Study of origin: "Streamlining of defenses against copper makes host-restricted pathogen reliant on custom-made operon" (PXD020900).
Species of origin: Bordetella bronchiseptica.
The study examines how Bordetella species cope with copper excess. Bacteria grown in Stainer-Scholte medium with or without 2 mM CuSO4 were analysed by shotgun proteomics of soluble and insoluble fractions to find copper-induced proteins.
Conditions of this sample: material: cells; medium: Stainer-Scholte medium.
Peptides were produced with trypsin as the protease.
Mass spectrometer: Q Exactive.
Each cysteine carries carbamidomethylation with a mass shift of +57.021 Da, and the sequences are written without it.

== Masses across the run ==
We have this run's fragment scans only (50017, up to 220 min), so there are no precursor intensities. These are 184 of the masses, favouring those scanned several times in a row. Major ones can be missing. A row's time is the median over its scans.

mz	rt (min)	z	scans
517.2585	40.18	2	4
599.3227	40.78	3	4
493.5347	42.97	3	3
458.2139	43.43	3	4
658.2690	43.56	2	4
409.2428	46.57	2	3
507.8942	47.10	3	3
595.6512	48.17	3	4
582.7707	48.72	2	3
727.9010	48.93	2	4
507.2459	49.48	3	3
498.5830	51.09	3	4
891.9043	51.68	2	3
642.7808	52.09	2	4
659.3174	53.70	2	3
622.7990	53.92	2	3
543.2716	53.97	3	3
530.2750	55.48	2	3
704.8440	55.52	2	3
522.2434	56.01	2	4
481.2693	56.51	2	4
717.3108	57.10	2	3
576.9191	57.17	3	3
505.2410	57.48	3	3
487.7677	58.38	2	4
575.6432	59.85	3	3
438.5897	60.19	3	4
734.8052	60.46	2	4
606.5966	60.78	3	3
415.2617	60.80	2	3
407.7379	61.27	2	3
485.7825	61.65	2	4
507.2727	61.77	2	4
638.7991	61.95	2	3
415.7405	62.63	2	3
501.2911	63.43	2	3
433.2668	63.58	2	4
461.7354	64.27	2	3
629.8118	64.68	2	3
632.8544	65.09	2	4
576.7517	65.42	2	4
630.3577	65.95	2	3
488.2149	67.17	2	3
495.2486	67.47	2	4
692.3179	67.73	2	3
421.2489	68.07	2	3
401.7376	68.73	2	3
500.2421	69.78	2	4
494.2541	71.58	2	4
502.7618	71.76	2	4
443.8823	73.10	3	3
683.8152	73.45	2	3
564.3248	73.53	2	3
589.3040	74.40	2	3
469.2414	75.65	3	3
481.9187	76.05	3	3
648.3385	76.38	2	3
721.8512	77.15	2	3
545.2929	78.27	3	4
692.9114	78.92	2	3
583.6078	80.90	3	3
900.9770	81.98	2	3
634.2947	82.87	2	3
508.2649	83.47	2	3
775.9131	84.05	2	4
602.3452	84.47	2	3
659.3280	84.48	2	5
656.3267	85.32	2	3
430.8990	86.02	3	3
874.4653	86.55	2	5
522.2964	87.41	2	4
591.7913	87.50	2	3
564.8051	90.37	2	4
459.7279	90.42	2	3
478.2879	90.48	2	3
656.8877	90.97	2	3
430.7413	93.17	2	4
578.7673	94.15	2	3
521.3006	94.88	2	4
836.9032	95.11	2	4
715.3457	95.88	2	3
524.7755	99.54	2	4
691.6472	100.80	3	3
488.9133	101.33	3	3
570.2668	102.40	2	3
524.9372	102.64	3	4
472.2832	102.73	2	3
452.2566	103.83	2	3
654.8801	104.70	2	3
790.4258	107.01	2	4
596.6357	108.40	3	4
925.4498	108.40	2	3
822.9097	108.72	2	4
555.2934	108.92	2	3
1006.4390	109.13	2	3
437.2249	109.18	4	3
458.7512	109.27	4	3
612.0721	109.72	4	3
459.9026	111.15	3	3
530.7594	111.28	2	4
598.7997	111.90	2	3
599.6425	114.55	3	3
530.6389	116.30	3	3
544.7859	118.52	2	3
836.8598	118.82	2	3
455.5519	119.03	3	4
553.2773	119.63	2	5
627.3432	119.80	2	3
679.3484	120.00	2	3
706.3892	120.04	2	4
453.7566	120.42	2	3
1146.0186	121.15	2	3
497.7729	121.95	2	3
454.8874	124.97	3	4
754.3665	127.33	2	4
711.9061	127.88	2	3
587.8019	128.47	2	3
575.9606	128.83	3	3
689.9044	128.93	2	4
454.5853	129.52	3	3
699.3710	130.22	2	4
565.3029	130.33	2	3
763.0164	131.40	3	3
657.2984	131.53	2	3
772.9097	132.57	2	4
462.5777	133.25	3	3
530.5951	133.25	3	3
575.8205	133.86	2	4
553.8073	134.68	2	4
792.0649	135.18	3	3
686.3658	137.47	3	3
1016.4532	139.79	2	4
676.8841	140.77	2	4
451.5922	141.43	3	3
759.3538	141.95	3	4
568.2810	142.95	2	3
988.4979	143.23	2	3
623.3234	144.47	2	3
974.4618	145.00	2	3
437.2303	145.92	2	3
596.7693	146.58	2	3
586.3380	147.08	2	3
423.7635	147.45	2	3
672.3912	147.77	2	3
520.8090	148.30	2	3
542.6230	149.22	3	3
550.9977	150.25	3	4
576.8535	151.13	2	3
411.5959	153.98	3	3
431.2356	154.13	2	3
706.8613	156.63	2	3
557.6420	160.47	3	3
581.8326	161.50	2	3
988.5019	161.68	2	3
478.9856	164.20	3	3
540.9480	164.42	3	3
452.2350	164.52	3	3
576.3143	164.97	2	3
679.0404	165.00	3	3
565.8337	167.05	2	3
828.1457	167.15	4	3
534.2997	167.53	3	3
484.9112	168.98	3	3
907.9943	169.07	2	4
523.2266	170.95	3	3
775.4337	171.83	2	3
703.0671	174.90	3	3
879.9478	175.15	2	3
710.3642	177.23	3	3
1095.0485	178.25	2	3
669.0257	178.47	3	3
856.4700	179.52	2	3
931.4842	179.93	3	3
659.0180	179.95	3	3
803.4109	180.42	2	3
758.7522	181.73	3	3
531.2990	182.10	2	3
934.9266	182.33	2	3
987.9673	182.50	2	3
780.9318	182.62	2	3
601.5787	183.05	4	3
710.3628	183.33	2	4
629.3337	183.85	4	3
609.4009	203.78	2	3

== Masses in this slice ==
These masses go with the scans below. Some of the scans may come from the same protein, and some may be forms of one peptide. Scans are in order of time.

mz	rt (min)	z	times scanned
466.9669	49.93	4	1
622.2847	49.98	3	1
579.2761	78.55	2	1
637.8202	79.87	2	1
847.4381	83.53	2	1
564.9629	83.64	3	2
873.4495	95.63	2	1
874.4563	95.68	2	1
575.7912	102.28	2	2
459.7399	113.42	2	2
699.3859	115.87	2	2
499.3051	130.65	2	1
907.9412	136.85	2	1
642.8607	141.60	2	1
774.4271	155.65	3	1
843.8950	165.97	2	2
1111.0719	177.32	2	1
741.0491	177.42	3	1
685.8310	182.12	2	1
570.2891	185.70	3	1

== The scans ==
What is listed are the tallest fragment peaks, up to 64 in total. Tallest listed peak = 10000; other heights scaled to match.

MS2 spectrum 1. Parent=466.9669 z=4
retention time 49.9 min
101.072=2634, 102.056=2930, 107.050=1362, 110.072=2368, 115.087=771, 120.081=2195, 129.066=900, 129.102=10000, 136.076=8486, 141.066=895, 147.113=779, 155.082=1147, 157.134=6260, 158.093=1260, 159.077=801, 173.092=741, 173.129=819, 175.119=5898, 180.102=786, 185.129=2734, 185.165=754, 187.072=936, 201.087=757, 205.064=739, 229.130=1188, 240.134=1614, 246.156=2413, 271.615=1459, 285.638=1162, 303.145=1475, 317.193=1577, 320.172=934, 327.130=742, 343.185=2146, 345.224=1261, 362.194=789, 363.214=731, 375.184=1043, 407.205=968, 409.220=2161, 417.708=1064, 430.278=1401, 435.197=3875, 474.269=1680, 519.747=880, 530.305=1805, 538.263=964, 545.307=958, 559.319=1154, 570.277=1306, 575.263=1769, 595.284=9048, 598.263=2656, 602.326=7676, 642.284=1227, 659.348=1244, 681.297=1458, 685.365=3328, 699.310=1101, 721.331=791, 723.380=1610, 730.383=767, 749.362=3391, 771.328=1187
Assigned peaks: {"175.12": "y1", "246.16": "y2", "409.22": "y3", "538.26": "y4", "595.28": "y5", "723.38": "y6", "362.19": "y6^2+", "519.75": "y9^2+", "320.17": "b2", "435.20": "b3", "598.26": "b4", "699.31": "b5", "158.09": "y1-NH3", "229.13": "y2-NH3", "417.71": "y7-H2O^2+", "575.26": "y10-NH3^2+", "303.15": "b2-NH3", "681.30": "b5-H2O", "407.21": "a3", "101.07": "imm Q", "102.06": "imm E", "136.08": "imm Y"}
Candidate: YRDYTQADEKGEYAR
P(correct): 99%

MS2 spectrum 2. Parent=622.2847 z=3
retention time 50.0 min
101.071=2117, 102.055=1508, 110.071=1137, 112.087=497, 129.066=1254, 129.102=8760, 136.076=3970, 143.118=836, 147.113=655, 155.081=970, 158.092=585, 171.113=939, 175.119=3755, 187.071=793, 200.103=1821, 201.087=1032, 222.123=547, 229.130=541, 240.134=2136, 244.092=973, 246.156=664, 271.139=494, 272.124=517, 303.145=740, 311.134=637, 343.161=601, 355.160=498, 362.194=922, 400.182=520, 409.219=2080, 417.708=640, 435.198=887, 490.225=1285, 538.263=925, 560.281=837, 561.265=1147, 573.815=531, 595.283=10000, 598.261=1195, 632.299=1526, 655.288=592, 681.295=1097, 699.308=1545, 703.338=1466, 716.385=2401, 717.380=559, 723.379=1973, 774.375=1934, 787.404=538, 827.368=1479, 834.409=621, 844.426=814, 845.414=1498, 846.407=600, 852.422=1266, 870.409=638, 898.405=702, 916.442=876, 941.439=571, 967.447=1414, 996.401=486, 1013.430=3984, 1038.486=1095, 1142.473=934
The same neutral mass as scan 1, in a different charge state and at about the same time. Recurring here: that scan's b5, y1, y2, y3, y4, y5, y6 and y6^2+.
Assigned peaks: {"175.12": "y1", "246.16": "y2", "409.22": "y3", "538.26": "y4", "595.28": "y5", "723.38": "y6", "362.19": "y6^2+", "852.42": "y7", "967.45": "y8", "1038.49": "y9", "435.20": "b3", "598.26": "b4", "699.31": "b5", "827.37": "b6", "898.41": "b7", "1013.43": "b8", "1142.47": "b9", "158.09": "y1-NH3", "229.13": "y2-NH3", "834.41": "y7-H2O", "417.71": "y7-H2O^2+", "303.15": "b2-NH3", "681.30": "b5-H2O", "996.40": "b8-NH3", "655.29": "b11-H2O^2+", "870.41": "a7", "187.07": "AD internal", "101.07": "imm Q", "102.06": "imm E", "112.09": "imm R-NH3", "136.08": "imm Y"}
Candidate: YRDYTQADEKGEYAR
P(correct): 99%
Another precursor seems to contribute: GAAEAAAAAAGGNDK, charge 2, m/z 622.80; its peaks: b2 129.07, y1 147.11, b3 200.10, b5 400.18, y5 490.23, y6 561.27, y7 632.30, y8 703.34, y9 774.38, y10 845.41, y11 916.44

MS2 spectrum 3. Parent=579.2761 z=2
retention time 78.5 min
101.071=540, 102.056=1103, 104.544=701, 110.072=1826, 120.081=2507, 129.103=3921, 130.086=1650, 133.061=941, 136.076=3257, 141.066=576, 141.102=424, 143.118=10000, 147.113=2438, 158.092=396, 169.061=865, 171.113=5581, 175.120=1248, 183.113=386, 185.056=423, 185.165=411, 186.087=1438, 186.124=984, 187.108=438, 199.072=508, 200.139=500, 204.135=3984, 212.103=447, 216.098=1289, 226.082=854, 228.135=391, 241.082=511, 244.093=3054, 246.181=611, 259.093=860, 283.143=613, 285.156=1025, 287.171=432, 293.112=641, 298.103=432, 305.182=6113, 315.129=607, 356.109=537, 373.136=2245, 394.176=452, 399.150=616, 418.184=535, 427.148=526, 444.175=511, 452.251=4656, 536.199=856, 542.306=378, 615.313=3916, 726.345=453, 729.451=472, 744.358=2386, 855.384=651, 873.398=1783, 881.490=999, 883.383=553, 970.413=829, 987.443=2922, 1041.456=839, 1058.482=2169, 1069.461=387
Assigned peaks: {"147.11": "y1", "204.14": "y2", "305.18": "y3", "452.25": "y4", "615.31": "y5", "744.36": "y6", "873.40": "y7", "987.44": "y8", "1058.48": "y9", "171.11": "b2", "285.16": "b3", "129.10": "y1-H2O", "130.09": "y1-NH3", "186.12": "y2-H2O", "187.11": "y2-NH3", "287.17": "y3-H2O", "726.35": "y6-H2O", "855.38": "y7-H2O", "970.41": "y8-NH3", "1041.46": "y9-NH3", "143.12": "a2", "158.09": "AN-CO internal", "186.09": "AN internal", "216.10": "NE-CO internal", "226.08": "NE-H2O internal", "241.08": "EE-H2O internal", "244.09": "NE internal", "259.09": "EE internal", "293.11": "EY internal", "315.13": "ANE internal", "373.14": "NEE internal", "444.18": "ANEE internal", "536.20": "NEEY internal", "102.06": "imm E", "120.08": "imm F", "136.08": "imm Y"}
Candidate: VANEEYFTGK
P(correct): 99%

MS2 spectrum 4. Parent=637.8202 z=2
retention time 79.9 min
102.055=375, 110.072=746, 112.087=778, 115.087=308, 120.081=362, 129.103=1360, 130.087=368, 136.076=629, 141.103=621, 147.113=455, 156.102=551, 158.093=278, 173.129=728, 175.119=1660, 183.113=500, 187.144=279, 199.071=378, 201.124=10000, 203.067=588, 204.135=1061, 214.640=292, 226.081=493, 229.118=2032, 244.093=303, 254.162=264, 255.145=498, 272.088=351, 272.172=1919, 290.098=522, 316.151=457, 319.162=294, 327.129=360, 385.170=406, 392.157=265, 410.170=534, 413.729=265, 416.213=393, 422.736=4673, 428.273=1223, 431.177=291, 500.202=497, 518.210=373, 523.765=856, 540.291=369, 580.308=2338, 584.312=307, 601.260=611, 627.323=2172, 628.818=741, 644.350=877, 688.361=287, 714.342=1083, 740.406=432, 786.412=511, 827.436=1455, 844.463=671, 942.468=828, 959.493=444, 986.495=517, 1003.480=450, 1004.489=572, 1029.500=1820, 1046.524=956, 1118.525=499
Assigned peaks: {"175.12": "y1", "272.17": "y2", "428.27": "y3", "644.35": "y5", "844.46": "y7", "422.74": "y7^2+", "959.49": "y8", "1046.52": "y9", "523.77": "y9^2+", "580.31": "y10^2+", "229.12": "b2", "316.15": "b3", "431.18": "b4", "518.21": "b5", "158.09": "y1-NH3", "254.16": "y2-H2O", "255.15": "y2-NH3", "540.29": "y4-NH3", "627.32": "y5-NH3", "740.41": "y6-NH3", "827.44": "y7-NH3", "413.73": "y7-H2O^2+", "942.47": "y8-NH3", "1029.50": "y9-NH3", "500.20": "b5-H2O", "201.12": "a2", "628.82": "parent-H2O^2+", "203.07": "SD internal", "272.09": "SDS-H2O internal", "290.10": "SDS internal", "102.06": "imm E", "112.09": "imm R-NH3"}
Candidate: DISDSLSERPR
P(correct): 99%

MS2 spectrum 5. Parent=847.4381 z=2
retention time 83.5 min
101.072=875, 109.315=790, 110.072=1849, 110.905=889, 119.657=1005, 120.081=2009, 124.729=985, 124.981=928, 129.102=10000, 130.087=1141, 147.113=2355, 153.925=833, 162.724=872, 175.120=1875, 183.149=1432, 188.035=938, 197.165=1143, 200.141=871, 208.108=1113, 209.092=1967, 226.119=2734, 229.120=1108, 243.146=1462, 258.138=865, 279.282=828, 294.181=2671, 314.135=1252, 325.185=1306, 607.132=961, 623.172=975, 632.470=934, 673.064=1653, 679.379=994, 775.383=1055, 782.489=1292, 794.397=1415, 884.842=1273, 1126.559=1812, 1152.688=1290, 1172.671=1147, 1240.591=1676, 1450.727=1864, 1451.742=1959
Assigned peaks: {"147.11": "y1", "294.18": "y2", "679.38": "y5", "794.40": "y6", "1126.56": "y9", "1240.59": "y10", "1450.73": "y12", "243.15": "b2", "129.10": "y1-H2O", "130.09": "y1-NH3", "226.12": "b2-NH3", "325.19": "NPL internal", "101.07": "imm Q", "120.08": "imm F", "1451.74": "y12 isotope"}
Candidate: KNPLNANFDKQEFK with an M+1 precursor
P(correct): 99%

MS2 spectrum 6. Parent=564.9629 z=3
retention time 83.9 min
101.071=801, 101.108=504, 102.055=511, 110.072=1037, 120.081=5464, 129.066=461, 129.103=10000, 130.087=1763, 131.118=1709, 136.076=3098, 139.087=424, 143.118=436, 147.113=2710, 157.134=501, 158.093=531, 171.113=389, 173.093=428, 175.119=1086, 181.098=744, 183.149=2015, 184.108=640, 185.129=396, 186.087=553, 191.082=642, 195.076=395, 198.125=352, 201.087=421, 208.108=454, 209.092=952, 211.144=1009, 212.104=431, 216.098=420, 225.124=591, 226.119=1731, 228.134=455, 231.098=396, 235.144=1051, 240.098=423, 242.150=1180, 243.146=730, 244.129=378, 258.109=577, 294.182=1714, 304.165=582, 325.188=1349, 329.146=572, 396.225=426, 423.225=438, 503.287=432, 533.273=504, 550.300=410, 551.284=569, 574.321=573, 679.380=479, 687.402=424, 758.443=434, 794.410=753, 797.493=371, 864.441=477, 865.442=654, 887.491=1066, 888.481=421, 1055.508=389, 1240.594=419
Assigned peaks: {"147.11": "y1", "294.18": "y2", "423.23": "y3", "551.28": "y4", "679.38": "y5", "794.41": "y6", "1055.51": "y8", "1240.59": "y10", "243.15": "b2", "129.10": "y1-H2O", "130.09": "y1-NH3", "533.27": "y4-H2O", "226.12": "b2-NH3", "550.30": "b5-NH3", "101.11": "a1", "325.19": "NPL internal", "396.23": "PLNA internal", "101.07": "imm Q", "102.06": "imm E", "120.08": "imm F"}
Candidate: KNPLNANFDKQEFK
P(correct): 99%

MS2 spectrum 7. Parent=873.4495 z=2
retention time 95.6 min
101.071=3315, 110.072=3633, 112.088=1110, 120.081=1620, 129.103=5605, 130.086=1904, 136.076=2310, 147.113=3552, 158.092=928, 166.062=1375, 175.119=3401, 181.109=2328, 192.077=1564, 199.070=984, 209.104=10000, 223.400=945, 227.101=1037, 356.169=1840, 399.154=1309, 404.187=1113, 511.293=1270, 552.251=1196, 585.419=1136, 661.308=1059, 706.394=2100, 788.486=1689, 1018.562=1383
Assigned peaks: {"147.11": "y1", "706.39": "y6", "1018.56": "y9", "209.10": "b2", "356.17": "b3", "129.10": "y1-H2O", "130.09": "y1-NH3", "181.11": "a2", "101.07": "imm Q", "110.07": "imm H", "120.08": "imm F"}
Candidate: AHFDKEQALFQQGVK
P(correct): 85%

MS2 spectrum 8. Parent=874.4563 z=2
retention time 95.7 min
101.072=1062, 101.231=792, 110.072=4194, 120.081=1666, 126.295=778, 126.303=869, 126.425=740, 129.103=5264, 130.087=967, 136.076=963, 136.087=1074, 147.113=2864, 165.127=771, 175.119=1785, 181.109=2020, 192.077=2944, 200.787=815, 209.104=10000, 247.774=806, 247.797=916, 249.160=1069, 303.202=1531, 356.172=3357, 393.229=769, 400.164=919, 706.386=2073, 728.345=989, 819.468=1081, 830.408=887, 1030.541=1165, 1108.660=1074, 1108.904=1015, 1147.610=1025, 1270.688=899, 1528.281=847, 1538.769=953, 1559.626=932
Assigned peaks: {"147.11": "y1", "303.20": "y3", "706.39": "y6", "819.47": "y7", "1147.61": "y10", "209.10": "b2", "356.17": "b3", "728.35": "b6", "129.10": "y1-H2O", "130.09": "y1-NH3", "181.11": "a2", "400.16": "HFD internal", "101.07": "imm Q", "110.07": "imm H", "120.08": "imm F"}
Candidate: AHFDKEQALFQQGVK with an M+2 precursor
P(correct): 99%

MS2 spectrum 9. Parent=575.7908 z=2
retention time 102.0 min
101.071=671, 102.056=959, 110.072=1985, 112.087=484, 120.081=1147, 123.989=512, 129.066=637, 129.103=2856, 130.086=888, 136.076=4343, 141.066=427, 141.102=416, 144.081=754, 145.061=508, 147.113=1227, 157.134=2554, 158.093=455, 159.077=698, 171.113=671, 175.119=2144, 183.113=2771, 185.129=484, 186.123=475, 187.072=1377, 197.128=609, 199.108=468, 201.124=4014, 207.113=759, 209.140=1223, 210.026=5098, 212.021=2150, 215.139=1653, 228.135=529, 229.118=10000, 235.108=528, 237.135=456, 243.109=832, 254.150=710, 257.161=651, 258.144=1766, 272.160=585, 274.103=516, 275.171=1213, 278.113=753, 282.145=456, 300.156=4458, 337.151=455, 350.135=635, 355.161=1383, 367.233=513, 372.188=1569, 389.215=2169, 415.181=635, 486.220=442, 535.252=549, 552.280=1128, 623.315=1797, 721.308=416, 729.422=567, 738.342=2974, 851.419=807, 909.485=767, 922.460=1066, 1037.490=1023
Assigned peaks: {"147.11": "y1", "275.17": "y2", "389.22": "y3", "552.28": "y4", "623.32": "y5", "738.34": "y6", "851.42": "y7", "922.46": "y8", "1037.49": "y9", "229.12": "b2", "300.16": "b3", "129.10": "y1-H2O", "130.09": "y1-NH3", "257.16": "y2-H2O", "258.14": "y2-NH3", "372.19": "y3-NH3", "535.25": "y4-NH3", "282.15": "b3-H2O", "201.12": "a2", "272.16": "a3", "157.13": "AL-CO internal", "159.08": "DA-CO internal", "185.13": "AL internal", "187.07": "DA internal", "207.11": "AY-CO internal", "235.11": "AY internal", "243.11": "NQ internal", "278.11": "YN internal", "350.14": "DAY internal", "415.18": "DALD internal", "101.07": "imm Q", "136.08": "imm Y"}
Candidate: LDALDAYNQK
P(correct): 99%

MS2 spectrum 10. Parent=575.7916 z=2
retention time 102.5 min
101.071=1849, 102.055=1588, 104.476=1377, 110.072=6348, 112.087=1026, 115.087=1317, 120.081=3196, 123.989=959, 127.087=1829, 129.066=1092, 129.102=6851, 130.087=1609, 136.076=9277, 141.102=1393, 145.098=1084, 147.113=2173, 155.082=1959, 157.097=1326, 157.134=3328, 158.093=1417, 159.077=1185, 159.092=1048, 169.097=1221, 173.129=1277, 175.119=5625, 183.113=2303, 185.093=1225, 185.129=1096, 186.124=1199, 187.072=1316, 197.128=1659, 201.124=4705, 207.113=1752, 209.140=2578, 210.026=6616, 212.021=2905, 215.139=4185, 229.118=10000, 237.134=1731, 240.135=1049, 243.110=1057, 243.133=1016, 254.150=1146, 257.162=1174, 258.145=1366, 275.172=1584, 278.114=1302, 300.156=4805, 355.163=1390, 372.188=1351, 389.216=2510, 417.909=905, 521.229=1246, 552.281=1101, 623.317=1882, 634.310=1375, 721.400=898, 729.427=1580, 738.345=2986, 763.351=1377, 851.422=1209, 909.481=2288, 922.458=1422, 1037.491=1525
The same precursor as scan 9. Recurring here: that scan's y2, y3, y4, y5, y6, y7, y8 and y9.
Assigned peaks: {"147.11": "y1", "275.17": "y2", "389.22": "y3", "552.28": "y4", "623.32": "y5", "738.35": "y6", "851.42": "y7", "922.46": "y8", "1037.49": "y9", "229.12": "b2", "300.16": "b3", "129.10": "y1-H2O", "130.09": "y1-NH3", "257.16": "y2-H2O", "258.15": "y2-NH3", "372.19": "y3-NH3", "201.12": "a2", "101.07": "imm Q", "136.08": "imm Y"}
Candidate: LDALDAYNQK
P(correct): 99%

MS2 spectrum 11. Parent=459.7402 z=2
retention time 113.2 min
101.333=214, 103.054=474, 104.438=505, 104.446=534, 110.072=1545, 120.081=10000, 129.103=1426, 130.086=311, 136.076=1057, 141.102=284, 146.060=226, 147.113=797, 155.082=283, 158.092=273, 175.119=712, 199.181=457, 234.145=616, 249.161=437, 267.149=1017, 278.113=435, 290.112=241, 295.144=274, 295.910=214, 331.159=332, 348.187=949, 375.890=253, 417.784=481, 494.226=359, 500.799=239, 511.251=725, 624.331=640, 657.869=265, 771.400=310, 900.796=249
Assigned peaks: {"147.11": "y1", "234.15": "y2", "348.19": "y3", "511.25": "y4", "624.33": "y5", "771.40": "y6", "295.14": "b2", "129.10": "y1-H2O", "130.09": "y1-NH3", "331.16": "y3-NH3", "494.23": "y4-NH3", "267.15": "a2", "278.11": "YN internal", "120.08": "imm F", "136.08": "imm Y"}
Candidate: FFIYNSK
P(correct): 99%

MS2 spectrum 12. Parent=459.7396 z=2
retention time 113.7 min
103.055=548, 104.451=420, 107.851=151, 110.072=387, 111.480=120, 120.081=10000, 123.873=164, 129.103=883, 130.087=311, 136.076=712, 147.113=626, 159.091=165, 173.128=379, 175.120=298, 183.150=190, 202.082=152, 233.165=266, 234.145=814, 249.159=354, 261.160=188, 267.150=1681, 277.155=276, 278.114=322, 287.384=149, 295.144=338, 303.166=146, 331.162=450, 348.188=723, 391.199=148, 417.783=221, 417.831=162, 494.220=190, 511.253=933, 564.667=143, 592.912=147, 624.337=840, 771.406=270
The same precursor as scan 11. The peaks in common include scan 11's b2, y1, y2, y3, y4, y5 and y6.
Assigned peaks: {"147.11": "y1", "234.15": "y2", "348.19": "y3", "511.25": "y4", "624.34": "y5", "771.41": "y6", "295.14": "b2", "129.10": "y1-H2O", "130.09": "y1-NH3", "331.16": "y3-NH3", "494.22": "y4-NH3", "267.15": "a2", "202.08": "NS internal", "233.17": "FI-CO internal", "249.16": "IY-CO internal", "261.16": "FI internal", "277.16": "IY internal", "278.11": "YN internal", "391.20": "IYN internal", "120.08": "imm F", "136.08": "imm Y"}
Candidate: FFIYNSK
P(correct): 99%

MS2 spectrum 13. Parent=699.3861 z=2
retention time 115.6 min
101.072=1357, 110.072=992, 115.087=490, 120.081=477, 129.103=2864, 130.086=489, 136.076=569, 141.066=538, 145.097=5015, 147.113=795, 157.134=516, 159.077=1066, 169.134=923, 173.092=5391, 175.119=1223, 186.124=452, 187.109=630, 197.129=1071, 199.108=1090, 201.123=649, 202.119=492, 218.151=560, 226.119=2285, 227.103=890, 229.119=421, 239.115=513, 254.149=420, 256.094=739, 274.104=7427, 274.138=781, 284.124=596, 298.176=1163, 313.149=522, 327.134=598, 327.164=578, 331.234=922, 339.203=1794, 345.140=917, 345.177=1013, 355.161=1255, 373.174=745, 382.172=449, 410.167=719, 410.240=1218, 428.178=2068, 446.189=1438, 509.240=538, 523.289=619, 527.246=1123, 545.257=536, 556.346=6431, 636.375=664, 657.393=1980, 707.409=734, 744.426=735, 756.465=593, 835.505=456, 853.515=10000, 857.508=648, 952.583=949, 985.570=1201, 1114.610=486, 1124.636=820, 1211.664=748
Assigned peaks: {"147.11": "y1", "218.15": "y2", "331.23": "y3", "556.35": "y5", "657.39": "y6", "756.47": "y7", "853.52": "y8", "952.58": "y9", "1124.64": "y11", "173.09": "b2", "274.14": "b3", "446.19": "b5", "545.26": "b6", "129.10": "y1-H2O", "130.09": "y1-NH3", "201.12": "y2-NH3", "835.51": "y8-H2O", "313.15": "b4-H2O", "428.18": "b5-H2O", "527.25": "b6-H2O", "145.10": "a2", "141.07": "TG-H2O internal", "159.08": "TG internal", "169.13": "VP-CO internal", "197.13": "VP internal", "199.11": "TP internal", "226.12": "PQ internal", "256.09": "TGD-H2O internal", "274.10": "TGD internal", "298.18": "PVT internal", "339.20": "PQL internal", "345.14": "ATGD internal", "373.17": "TGDV internal", "410.24": "PQLA internal", "523.29": "PVTPQ internal", "636.38": "PVTPQL internal", "101.07": "imm Q"}
Candidate: TATGDVPVTPQLAK
P(correct): 99%

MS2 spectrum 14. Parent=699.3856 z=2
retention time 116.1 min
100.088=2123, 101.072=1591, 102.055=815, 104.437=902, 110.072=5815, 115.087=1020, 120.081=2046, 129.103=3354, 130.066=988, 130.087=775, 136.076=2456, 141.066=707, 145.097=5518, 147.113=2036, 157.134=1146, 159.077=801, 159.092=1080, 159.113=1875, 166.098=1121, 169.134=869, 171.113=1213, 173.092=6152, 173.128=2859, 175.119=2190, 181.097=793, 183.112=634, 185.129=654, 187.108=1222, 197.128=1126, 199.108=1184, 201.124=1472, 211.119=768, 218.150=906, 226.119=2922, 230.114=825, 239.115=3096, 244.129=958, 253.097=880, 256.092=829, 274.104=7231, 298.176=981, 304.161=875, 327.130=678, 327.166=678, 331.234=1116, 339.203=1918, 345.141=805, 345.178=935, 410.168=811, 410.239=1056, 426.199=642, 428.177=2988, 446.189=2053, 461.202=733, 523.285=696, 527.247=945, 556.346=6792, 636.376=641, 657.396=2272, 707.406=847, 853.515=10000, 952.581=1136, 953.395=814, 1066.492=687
The same precursor as scan 13. Shared peaks include scan 13's b5, y1, y2, y3, y5, y6, y8 and y9.
Assigned peaks: {"147.11": "y1", "218.15": "y2", "331.23": "y3", "556.35": "y5", "657.40": "y6", "853.52": "y8", "952.58": "y9", "173.09": "b2", "446.19": "b5", "129.10": "y1-H2O", "130.09": "y1-NH3", "201.12": "y2-NH3", "428.18": "b5-H2O", "527.25": "b6-H2O", "145.10": "a2", "230.11": "ATG internal", "256.09": "TGD-H2O internal", "274.10": "TGD internal", "298.18": "PVT internal", "327.17": "TPQ internal", "339.20": "PQL internal", "345.14": "ATGD internal", "410.24": "PQLA internal", "523.29": "PVTPQ internal", "636.38": "PVTPQL internal", "101.07": "imm Q"}
Candidate: TATGDVPVTPQLAK
P(correct): 99%

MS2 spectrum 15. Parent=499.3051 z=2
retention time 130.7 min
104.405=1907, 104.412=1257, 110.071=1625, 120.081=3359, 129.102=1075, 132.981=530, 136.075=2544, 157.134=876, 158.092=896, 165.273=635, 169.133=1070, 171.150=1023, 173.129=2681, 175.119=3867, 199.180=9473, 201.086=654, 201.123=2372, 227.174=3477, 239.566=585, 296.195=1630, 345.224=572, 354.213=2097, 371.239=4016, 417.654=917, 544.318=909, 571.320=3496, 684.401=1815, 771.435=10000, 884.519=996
Assigned peaks: {"175.12": "y1", "371.24": "y3", "571.32": "y5", "684.40": "y6", "771.44": "y7", "884.52": "y8", "227.17": "b2", "158.09": "y1-NH3", "354.21": "y3-NH3", "296.20": "b3-H2O", "199.18": "a2", "173.13": "LS-CO internal", "201.09": "AE internal", "201.12": "LS internal"}
Candidate: LLSLAEPVR
P(correct): 99%

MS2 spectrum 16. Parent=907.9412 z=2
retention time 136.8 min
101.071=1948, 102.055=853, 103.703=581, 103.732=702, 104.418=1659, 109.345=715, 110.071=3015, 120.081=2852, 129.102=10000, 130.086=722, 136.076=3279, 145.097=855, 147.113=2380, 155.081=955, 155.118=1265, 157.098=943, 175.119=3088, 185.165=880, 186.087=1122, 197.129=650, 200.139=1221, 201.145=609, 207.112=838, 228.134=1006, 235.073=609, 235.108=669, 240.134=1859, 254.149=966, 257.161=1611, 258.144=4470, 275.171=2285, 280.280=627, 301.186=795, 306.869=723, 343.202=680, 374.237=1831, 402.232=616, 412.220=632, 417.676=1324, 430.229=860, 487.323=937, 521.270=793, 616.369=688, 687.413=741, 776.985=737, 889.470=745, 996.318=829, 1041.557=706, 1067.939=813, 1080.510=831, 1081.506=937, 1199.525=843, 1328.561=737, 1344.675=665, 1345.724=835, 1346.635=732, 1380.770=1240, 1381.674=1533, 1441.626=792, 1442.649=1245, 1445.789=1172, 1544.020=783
Assigned peaks: {"147.11": "y1", "275.17": "y2", "374.24": "y3", "487.32": "y4", "616.37": "y5", "1080.51": "y9", "200.14": "b2", "521.27": "b5", "1199.53": "b11", "1328.56": "b12", "1441.63": "b13", "129.10": "y1-H2O", "130.09": "y1-NH3", "257.16": "y2-H2O", "258.14": "y2-NH3", "254.15": "b3-NH3", "101.07": "imm Q", "102.06": "imm E", "120.08": "imm F", "136.08": "imm Y", "1081.51": "y9 isotope"}
Candidate: KAAYSVDFDSDELVQK
P(correct): 99%

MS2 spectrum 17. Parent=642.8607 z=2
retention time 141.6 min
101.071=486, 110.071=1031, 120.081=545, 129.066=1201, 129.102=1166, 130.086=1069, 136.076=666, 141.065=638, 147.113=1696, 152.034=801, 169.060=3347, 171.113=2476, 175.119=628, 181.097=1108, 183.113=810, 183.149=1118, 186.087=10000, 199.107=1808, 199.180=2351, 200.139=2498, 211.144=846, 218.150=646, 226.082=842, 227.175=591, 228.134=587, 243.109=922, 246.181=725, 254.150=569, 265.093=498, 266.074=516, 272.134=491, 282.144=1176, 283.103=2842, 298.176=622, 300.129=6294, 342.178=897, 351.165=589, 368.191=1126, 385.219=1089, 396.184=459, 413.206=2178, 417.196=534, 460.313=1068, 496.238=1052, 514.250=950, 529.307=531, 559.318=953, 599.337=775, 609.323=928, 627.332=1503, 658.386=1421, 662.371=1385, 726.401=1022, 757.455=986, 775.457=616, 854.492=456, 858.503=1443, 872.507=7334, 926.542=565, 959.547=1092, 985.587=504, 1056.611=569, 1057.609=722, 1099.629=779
Assigned peaks: {"147.11": "y1", "246.18": "y2", "460.31": "y4", "662.37": "y6", "775.46": "y7", "872.51": "y8", "985.59": "y9", "1099.63": "y10", "186.09": "b2", "300.13": "b3", "129.10": "y1-H2O", "130.09": "y1-NH3", "854.49": "y8-H2O", "169.06": "b2-NH3", "283.10": "b3-NH3", "396.18": "b4-NH3", "272.13": "a3", "183.15": "LP-CO internal", "200.14": "NL-CO internal", "211.14": "LP internal", "228.13": "NL internal", "243.11": "QN internal", "298.18": "PLS internal", "413.21": "PLSD internal", "417.20": "LSDT internal", "514.25": "PLSDT internal", "627.33": "PLSDTL internal", "101.07": "imm Q"}
Candidate: GQNLPLSDTLVK
P(correct): 99%
Another precursor seems to contribute: LLPTTVVNQVAK, charge 2, m/z 641.89; its peaks: y2 218.15, b2 227.18, y5 559.32, y6 658.39, y7 757.46, y8 858.50, y9 959.55, y10 1056.61

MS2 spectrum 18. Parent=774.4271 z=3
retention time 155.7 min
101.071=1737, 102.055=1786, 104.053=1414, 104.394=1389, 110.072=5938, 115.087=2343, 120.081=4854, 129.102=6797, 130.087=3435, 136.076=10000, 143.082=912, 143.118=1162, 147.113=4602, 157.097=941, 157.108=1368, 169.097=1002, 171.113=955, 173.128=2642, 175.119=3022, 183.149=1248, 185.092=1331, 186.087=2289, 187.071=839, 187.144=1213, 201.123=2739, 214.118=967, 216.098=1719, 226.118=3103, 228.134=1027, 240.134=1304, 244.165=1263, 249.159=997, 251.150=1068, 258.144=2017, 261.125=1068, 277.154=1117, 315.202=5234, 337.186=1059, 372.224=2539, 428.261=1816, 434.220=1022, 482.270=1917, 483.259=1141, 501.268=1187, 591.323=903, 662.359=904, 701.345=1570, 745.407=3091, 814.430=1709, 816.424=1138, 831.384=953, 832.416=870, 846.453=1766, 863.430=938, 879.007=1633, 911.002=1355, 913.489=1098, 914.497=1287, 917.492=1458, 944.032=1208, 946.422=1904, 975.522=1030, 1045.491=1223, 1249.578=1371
Assigned peaks: {"147.11": "y1", "372.22": "y3", "501.27": "y4", "814.43": "y14^2+", "482.27": "b4", "911.00": "b16^2+", "975.52": "b17^2+", "129.10": "y1-H2O", "130.09": "y1-NH3", "258.14": "y2-NH3", "483.26": "y4-H2O", "591.32": "y10-H2O^2+", "175.12": "b3-H2O^2+", "101.07": "imm Q", "102.06": "imm E", "104.05": "imm M"}
Candidate: RPIDVISANRPIM[Oxidation]ILDEPQK
P(correct): 90%

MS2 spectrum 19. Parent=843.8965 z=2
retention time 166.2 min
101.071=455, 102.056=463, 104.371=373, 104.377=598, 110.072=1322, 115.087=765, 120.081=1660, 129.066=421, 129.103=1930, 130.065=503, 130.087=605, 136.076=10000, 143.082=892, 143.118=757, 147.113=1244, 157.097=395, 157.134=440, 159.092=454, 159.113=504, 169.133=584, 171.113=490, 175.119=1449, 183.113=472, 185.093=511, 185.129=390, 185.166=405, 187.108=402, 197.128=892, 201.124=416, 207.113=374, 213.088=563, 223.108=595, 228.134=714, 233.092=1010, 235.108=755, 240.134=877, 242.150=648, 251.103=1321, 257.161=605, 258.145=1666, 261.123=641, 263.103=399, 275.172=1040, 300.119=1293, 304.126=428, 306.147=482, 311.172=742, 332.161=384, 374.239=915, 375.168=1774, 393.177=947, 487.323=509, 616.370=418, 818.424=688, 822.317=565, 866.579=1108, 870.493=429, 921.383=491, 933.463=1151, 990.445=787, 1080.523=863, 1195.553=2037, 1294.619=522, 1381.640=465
Relative to scan 16, this peptide measures about 128.09 Da lighter. The peaks in common include that scan's y1, y2, y3, y4, y5 and y9. Moved by the same mass: that scan's b5 to 393.18 (b4 here).
Assigned peaks: {"147.11": "y1", "275.17": "y2", "374.24": "y3", "487.32": "y4", "616.37": "y5", "818.42": "y7", "933.46": "y8", "1080.52": "y9", "1195.55": "y10", "1294.62": "y11", "1381.64": "y12", "143.08": "b2", "306.15": "b3", "393.18": "b4", "129.10": "y1-H2O", "130.09": "y1-NH3", "257.16": "y2-H2O", "258.15": "y2-NH3", "375.17": "b4-H2O", "115.09": "a2", "159.11": "SV-CO internal", "187.11": "SV internal", "207.11": "AY-CO internal", "223.11": "YS-CO internal", "228.13": "VQ internal", "233.09": "YS-H2O internal", "235.11": "AY internal", "251.10": "YS internal", "263.10": "DF internal", "101.07": "imm Q", "102.06": "imm E", "120.08": "imm F", "136.08": "imm Y"}
Candidate: AAYSVDFDSDELVQK
P(correct): 99%

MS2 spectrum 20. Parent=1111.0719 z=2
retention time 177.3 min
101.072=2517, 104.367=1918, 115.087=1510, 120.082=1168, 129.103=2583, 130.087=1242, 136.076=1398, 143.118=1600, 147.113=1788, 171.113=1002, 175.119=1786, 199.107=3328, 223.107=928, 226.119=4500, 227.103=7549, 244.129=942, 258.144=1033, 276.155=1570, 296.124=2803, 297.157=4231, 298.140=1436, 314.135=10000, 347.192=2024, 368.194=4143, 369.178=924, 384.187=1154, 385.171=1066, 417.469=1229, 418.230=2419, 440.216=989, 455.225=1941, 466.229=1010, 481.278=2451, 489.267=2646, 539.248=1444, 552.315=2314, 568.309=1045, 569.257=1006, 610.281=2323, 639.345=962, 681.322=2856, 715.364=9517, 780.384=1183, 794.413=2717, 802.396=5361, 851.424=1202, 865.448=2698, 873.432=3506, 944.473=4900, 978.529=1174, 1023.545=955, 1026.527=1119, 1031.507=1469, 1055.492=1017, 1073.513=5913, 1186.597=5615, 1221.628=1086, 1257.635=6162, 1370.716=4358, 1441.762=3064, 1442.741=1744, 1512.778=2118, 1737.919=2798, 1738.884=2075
Assigned peaks: {"147.11": "y1", "276.16": "y2", "347.19": "y3", "418.23": "y4", "489.27": "y5", "715.36": "y7", "802.40": "y8", "873.43": "y9", "944.47": "y10", "1073.51": "y11", "1186.60": "y12", "1257.64": "y13", "1370.72": "y14", "1441.76": "y15", "1737.92": "y18", "171.11": "b2", "780.38": "b8", "851.42": "b9", "129.10": "y1-H2O", "130.09": "y1-NH3", "258.14": "y2-H2O", "1055.49": "y11-H2O", "466.23": "b5-H2O", "143.12": "a2", "199.11": "PE-CO internal", "226.12": "PQ internal", "227.10": "PE internal", "296.12": "PES-H2O internal", "297.16": "PQA internal", "298.14": "APE internal", "314.14": "PES internal", "368.19": "PQAA internal", "369.18": "PEAA internal", "384.19": "SPQA internal", "385.17": "APES internal", "440.22": "PEAAA internal", "481.28": "PQAAL internal", "539.25": "PESPQ internal", "552.32": "PQAALA internal", "569.26": "PEAAAE internal", "610.28": "PESPQA internal", "101.07": "imm Q"}
Candidate: VAPESPQAALALEAASPEAAAEK
P(correct): 99%

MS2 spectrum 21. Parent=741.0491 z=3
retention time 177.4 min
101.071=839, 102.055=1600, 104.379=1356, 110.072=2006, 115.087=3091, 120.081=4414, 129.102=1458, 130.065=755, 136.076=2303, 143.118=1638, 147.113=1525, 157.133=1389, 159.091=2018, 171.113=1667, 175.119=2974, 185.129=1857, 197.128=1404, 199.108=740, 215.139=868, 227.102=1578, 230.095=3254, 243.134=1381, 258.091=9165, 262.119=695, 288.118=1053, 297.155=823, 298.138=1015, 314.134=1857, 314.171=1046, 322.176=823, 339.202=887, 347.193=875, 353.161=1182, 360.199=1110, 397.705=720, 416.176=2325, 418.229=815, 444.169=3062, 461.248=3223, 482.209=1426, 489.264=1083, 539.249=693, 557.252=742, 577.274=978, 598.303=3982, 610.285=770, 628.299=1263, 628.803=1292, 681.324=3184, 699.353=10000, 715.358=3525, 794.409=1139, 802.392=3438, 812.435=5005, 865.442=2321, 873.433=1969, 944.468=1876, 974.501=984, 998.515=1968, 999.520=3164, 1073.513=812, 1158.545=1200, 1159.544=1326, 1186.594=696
Same neutral mass as scan 20, at another charge and at about the same time. The peaks in common include scan 20's y4, y5, y7, y8, y9, y10, y11 and y12.
Assigned peaks: {"147.11": "y1", "347.19": "y3", "418.23": "y4", "489.26": "y5", "715.36": "y7", "802.39": "y8", "873.43": "y9", "944.47": "y10", "1073.51": "y11", "1186.59": "y12", "171.11": "b2", "129.10": "y1-H2O", "143.12": "a2", "101.07": "imm Q", "102.06": "imm E"}
Candidate: VAPESPQAALALEAASPEAAAEK
P(correct): 99%

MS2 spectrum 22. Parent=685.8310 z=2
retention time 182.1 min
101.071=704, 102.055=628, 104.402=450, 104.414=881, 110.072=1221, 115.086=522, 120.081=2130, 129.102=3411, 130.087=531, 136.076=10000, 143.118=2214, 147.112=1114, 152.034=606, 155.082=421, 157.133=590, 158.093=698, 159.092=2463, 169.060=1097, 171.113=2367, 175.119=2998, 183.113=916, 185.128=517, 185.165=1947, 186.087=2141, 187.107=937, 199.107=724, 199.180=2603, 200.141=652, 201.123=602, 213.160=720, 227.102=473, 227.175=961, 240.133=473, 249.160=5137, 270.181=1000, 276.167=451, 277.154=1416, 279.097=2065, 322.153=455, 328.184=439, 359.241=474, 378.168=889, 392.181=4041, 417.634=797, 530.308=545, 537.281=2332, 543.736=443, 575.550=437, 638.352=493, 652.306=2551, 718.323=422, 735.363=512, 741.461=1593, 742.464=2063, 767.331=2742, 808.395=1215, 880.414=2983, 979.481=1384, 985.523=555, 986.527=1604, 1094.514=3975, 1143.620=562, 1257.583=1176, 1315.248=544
Assigned peaks: {"175.12": "y1", "537.28": "y4", "652.31": "y5", "767.33": "y6", "880.41": "y7", "979.48": "y8", "1094.51": "y9", "1257.58": "y10", "277.15": "b2", "392.18": "b3", "158.09": "y1-NH3", "249.16": "a2", "185.17": "VL-CO internal", "213.16": "VL internal", "279.10": "YD internal", "328.18": "DVL internal", "378.17": "YDV internal", "101.07": "imm Q", "120.08": "imm F", "136.08": "imm Y"}
Candidate: IYDVLDDFQSR
P(correct): 99%
Another precursor seems to contribute: GIVLDEPSVVAIR, charge 2, m/z 684.40; its peaks: b2 171.11, b3 270.18, y3 359.24, y7 741.46, y9 985.52

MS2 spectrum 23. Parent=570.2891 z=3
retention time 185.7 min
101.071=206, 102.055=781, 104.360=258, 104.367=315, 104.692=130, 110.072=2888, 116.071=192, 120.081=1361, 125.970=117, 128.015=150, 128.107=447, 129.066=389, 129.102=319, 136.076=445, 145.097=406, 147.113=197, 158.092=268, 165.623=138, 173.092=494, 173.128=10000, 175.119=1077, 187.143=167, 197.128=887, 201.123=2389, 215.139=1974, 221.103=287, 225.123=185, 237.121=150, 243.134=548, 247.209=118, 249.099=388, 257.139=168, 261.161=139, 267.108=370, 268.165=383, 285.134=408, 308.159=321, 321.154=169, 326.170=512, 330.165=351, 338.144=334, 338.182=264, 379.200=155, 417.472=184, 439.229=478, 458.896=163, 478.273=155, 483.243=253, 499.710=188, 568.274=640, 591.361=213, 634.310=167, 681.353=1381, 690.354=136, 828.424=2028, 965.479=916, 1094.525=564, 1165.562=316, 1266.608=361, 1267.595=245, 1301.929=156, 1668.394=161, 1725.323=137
Assigned peaks: {"175.12": "y1", "338.18": "y2", "439.23": "y3", "568.27": "y4", "681.35": "y5", "828.42": "y6", "965.48": "y7", "483.24": "y7^2+", "1094.53": "y8", "1165.56": "y9", "1266.61": "y10", "690.35": "y11^2+", "201.12": "b2", "330.17": "b3", "158.09": "y1-NH3", "321.15": "y2-NH3", "173.13": "a2", "145.10": "TA-CO internal", "173.09": "TA internal", "187.14": "IT-CO internal", "197.13": "IT-H2O internal", "215.14": "IT internal", "225.12": "LE-H2O internal", "243.13": "LE internal", "249.10": "EH-H2O internal", "257.14": "HF-CO internal", "261.16": "FL internal", "267.11": "EH internal", "285.13": "HF internal", "338.14": "AEH internal", "102.06": "imm E", "110.07": "imm H", "120.08": "imm F", "136.08": "imm Y"}
Candidate: SLEITAEHFLETYR
P(correct): 99%

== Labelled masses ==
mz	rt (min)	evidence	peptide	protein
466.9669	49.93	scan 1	YRDYTQADEKGEYAR	Type III restriction enzyme (A0A0H3LRK7)
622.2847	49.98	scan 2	YRDYTQADEKGEYAR	Type III restriction enzyme (A0A0H3LRK7)
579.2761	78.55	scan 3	VANEEYFTGK	Type III restriction enzyme (A0A0H3LRK7)
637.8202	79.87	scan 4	DISDSLSERPR	Type III restriction enzyme (A0A0H3LRK7)
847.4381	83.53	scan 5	KNPLNANFDKQEFK with an M+1 precursor	Type III restriction enzyme (A0A0H3LRK7)
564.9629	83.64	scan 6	KNPLNANFDKQEFK	Type III restriction enzyme (A0A0H3LRK7)
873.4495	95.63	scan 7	AHFDKEQALFQQGVK	Type III restriction enzyme (A0A0H3LRK7)
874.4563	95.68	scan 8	AHFDKEQALFQQGVK with an M+2 precursor	Type III restriction enzyme (A0A0H3LRK7)
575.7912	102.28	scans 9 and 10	LDALDAYNQK	Type III restriction enzyme (A0A0H3LRK7)
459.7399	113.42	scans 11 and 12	FFIYNSK	Type III restriction enzyme (A0A0H3LRK7)
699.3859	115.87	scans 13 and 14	TATGDVPVTPQLAK	Type III restriction enzyme (A0A0H3LRK7)
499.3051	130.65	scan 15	LLSLAEPVR	Type III restriction enzyme (A0A0H3LRK7)
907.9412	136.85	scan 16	KAAYSVDFDSDELVQK	Type III restriction enzyme (A0A0H3LRK7)
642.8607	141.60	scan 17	GQNLPLSDTLVK	Type III restriction enzyme (A0A0H3LRK7)
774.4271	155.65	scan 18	RPIDVISANRPIM[Oxidation]ILDEPQK	Type III restriction enzyme (A0A0H3LRK7)
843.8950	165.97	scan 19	AAYSVDFDSDELVQK	Type III restriction enzyme (A0A0H3LRK7)
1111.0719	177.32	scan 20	VAPESPQAALALEAASPEAAAEK	Type III restriction enzyme (A0A0H3LRK7)
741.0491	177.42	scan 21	VAPESPQAALALEAASPEAAAEK	Type III restriction enzyme (A0A0H3LRK7)
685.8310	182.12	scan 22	IYDVLDDFQSR	Type III restriction enzyme (A0A0H3LRK7)
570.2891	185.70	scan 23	SLEITAEHFLETYR	Type III restriction enzyme (A0A0H3LRK7)

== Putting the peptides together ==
- Scans 1, 2, 3, 4, 5, 6, 7, 8, 9, 10, 11, 12, 13, 14, 15, 16, 17, 18, 19, 20, 21, 22 and 23: 16 peptides of Type III restriction enzyme (BB0913, A0A0H3LRK7). These scans cover residues 43-65, 91-102, 156-169, 174-180, 214-244, 279-288, 409-423, 436-450, 528-536, 617-637, 641-654, 723-736 and 745-760 of its 1028 residues.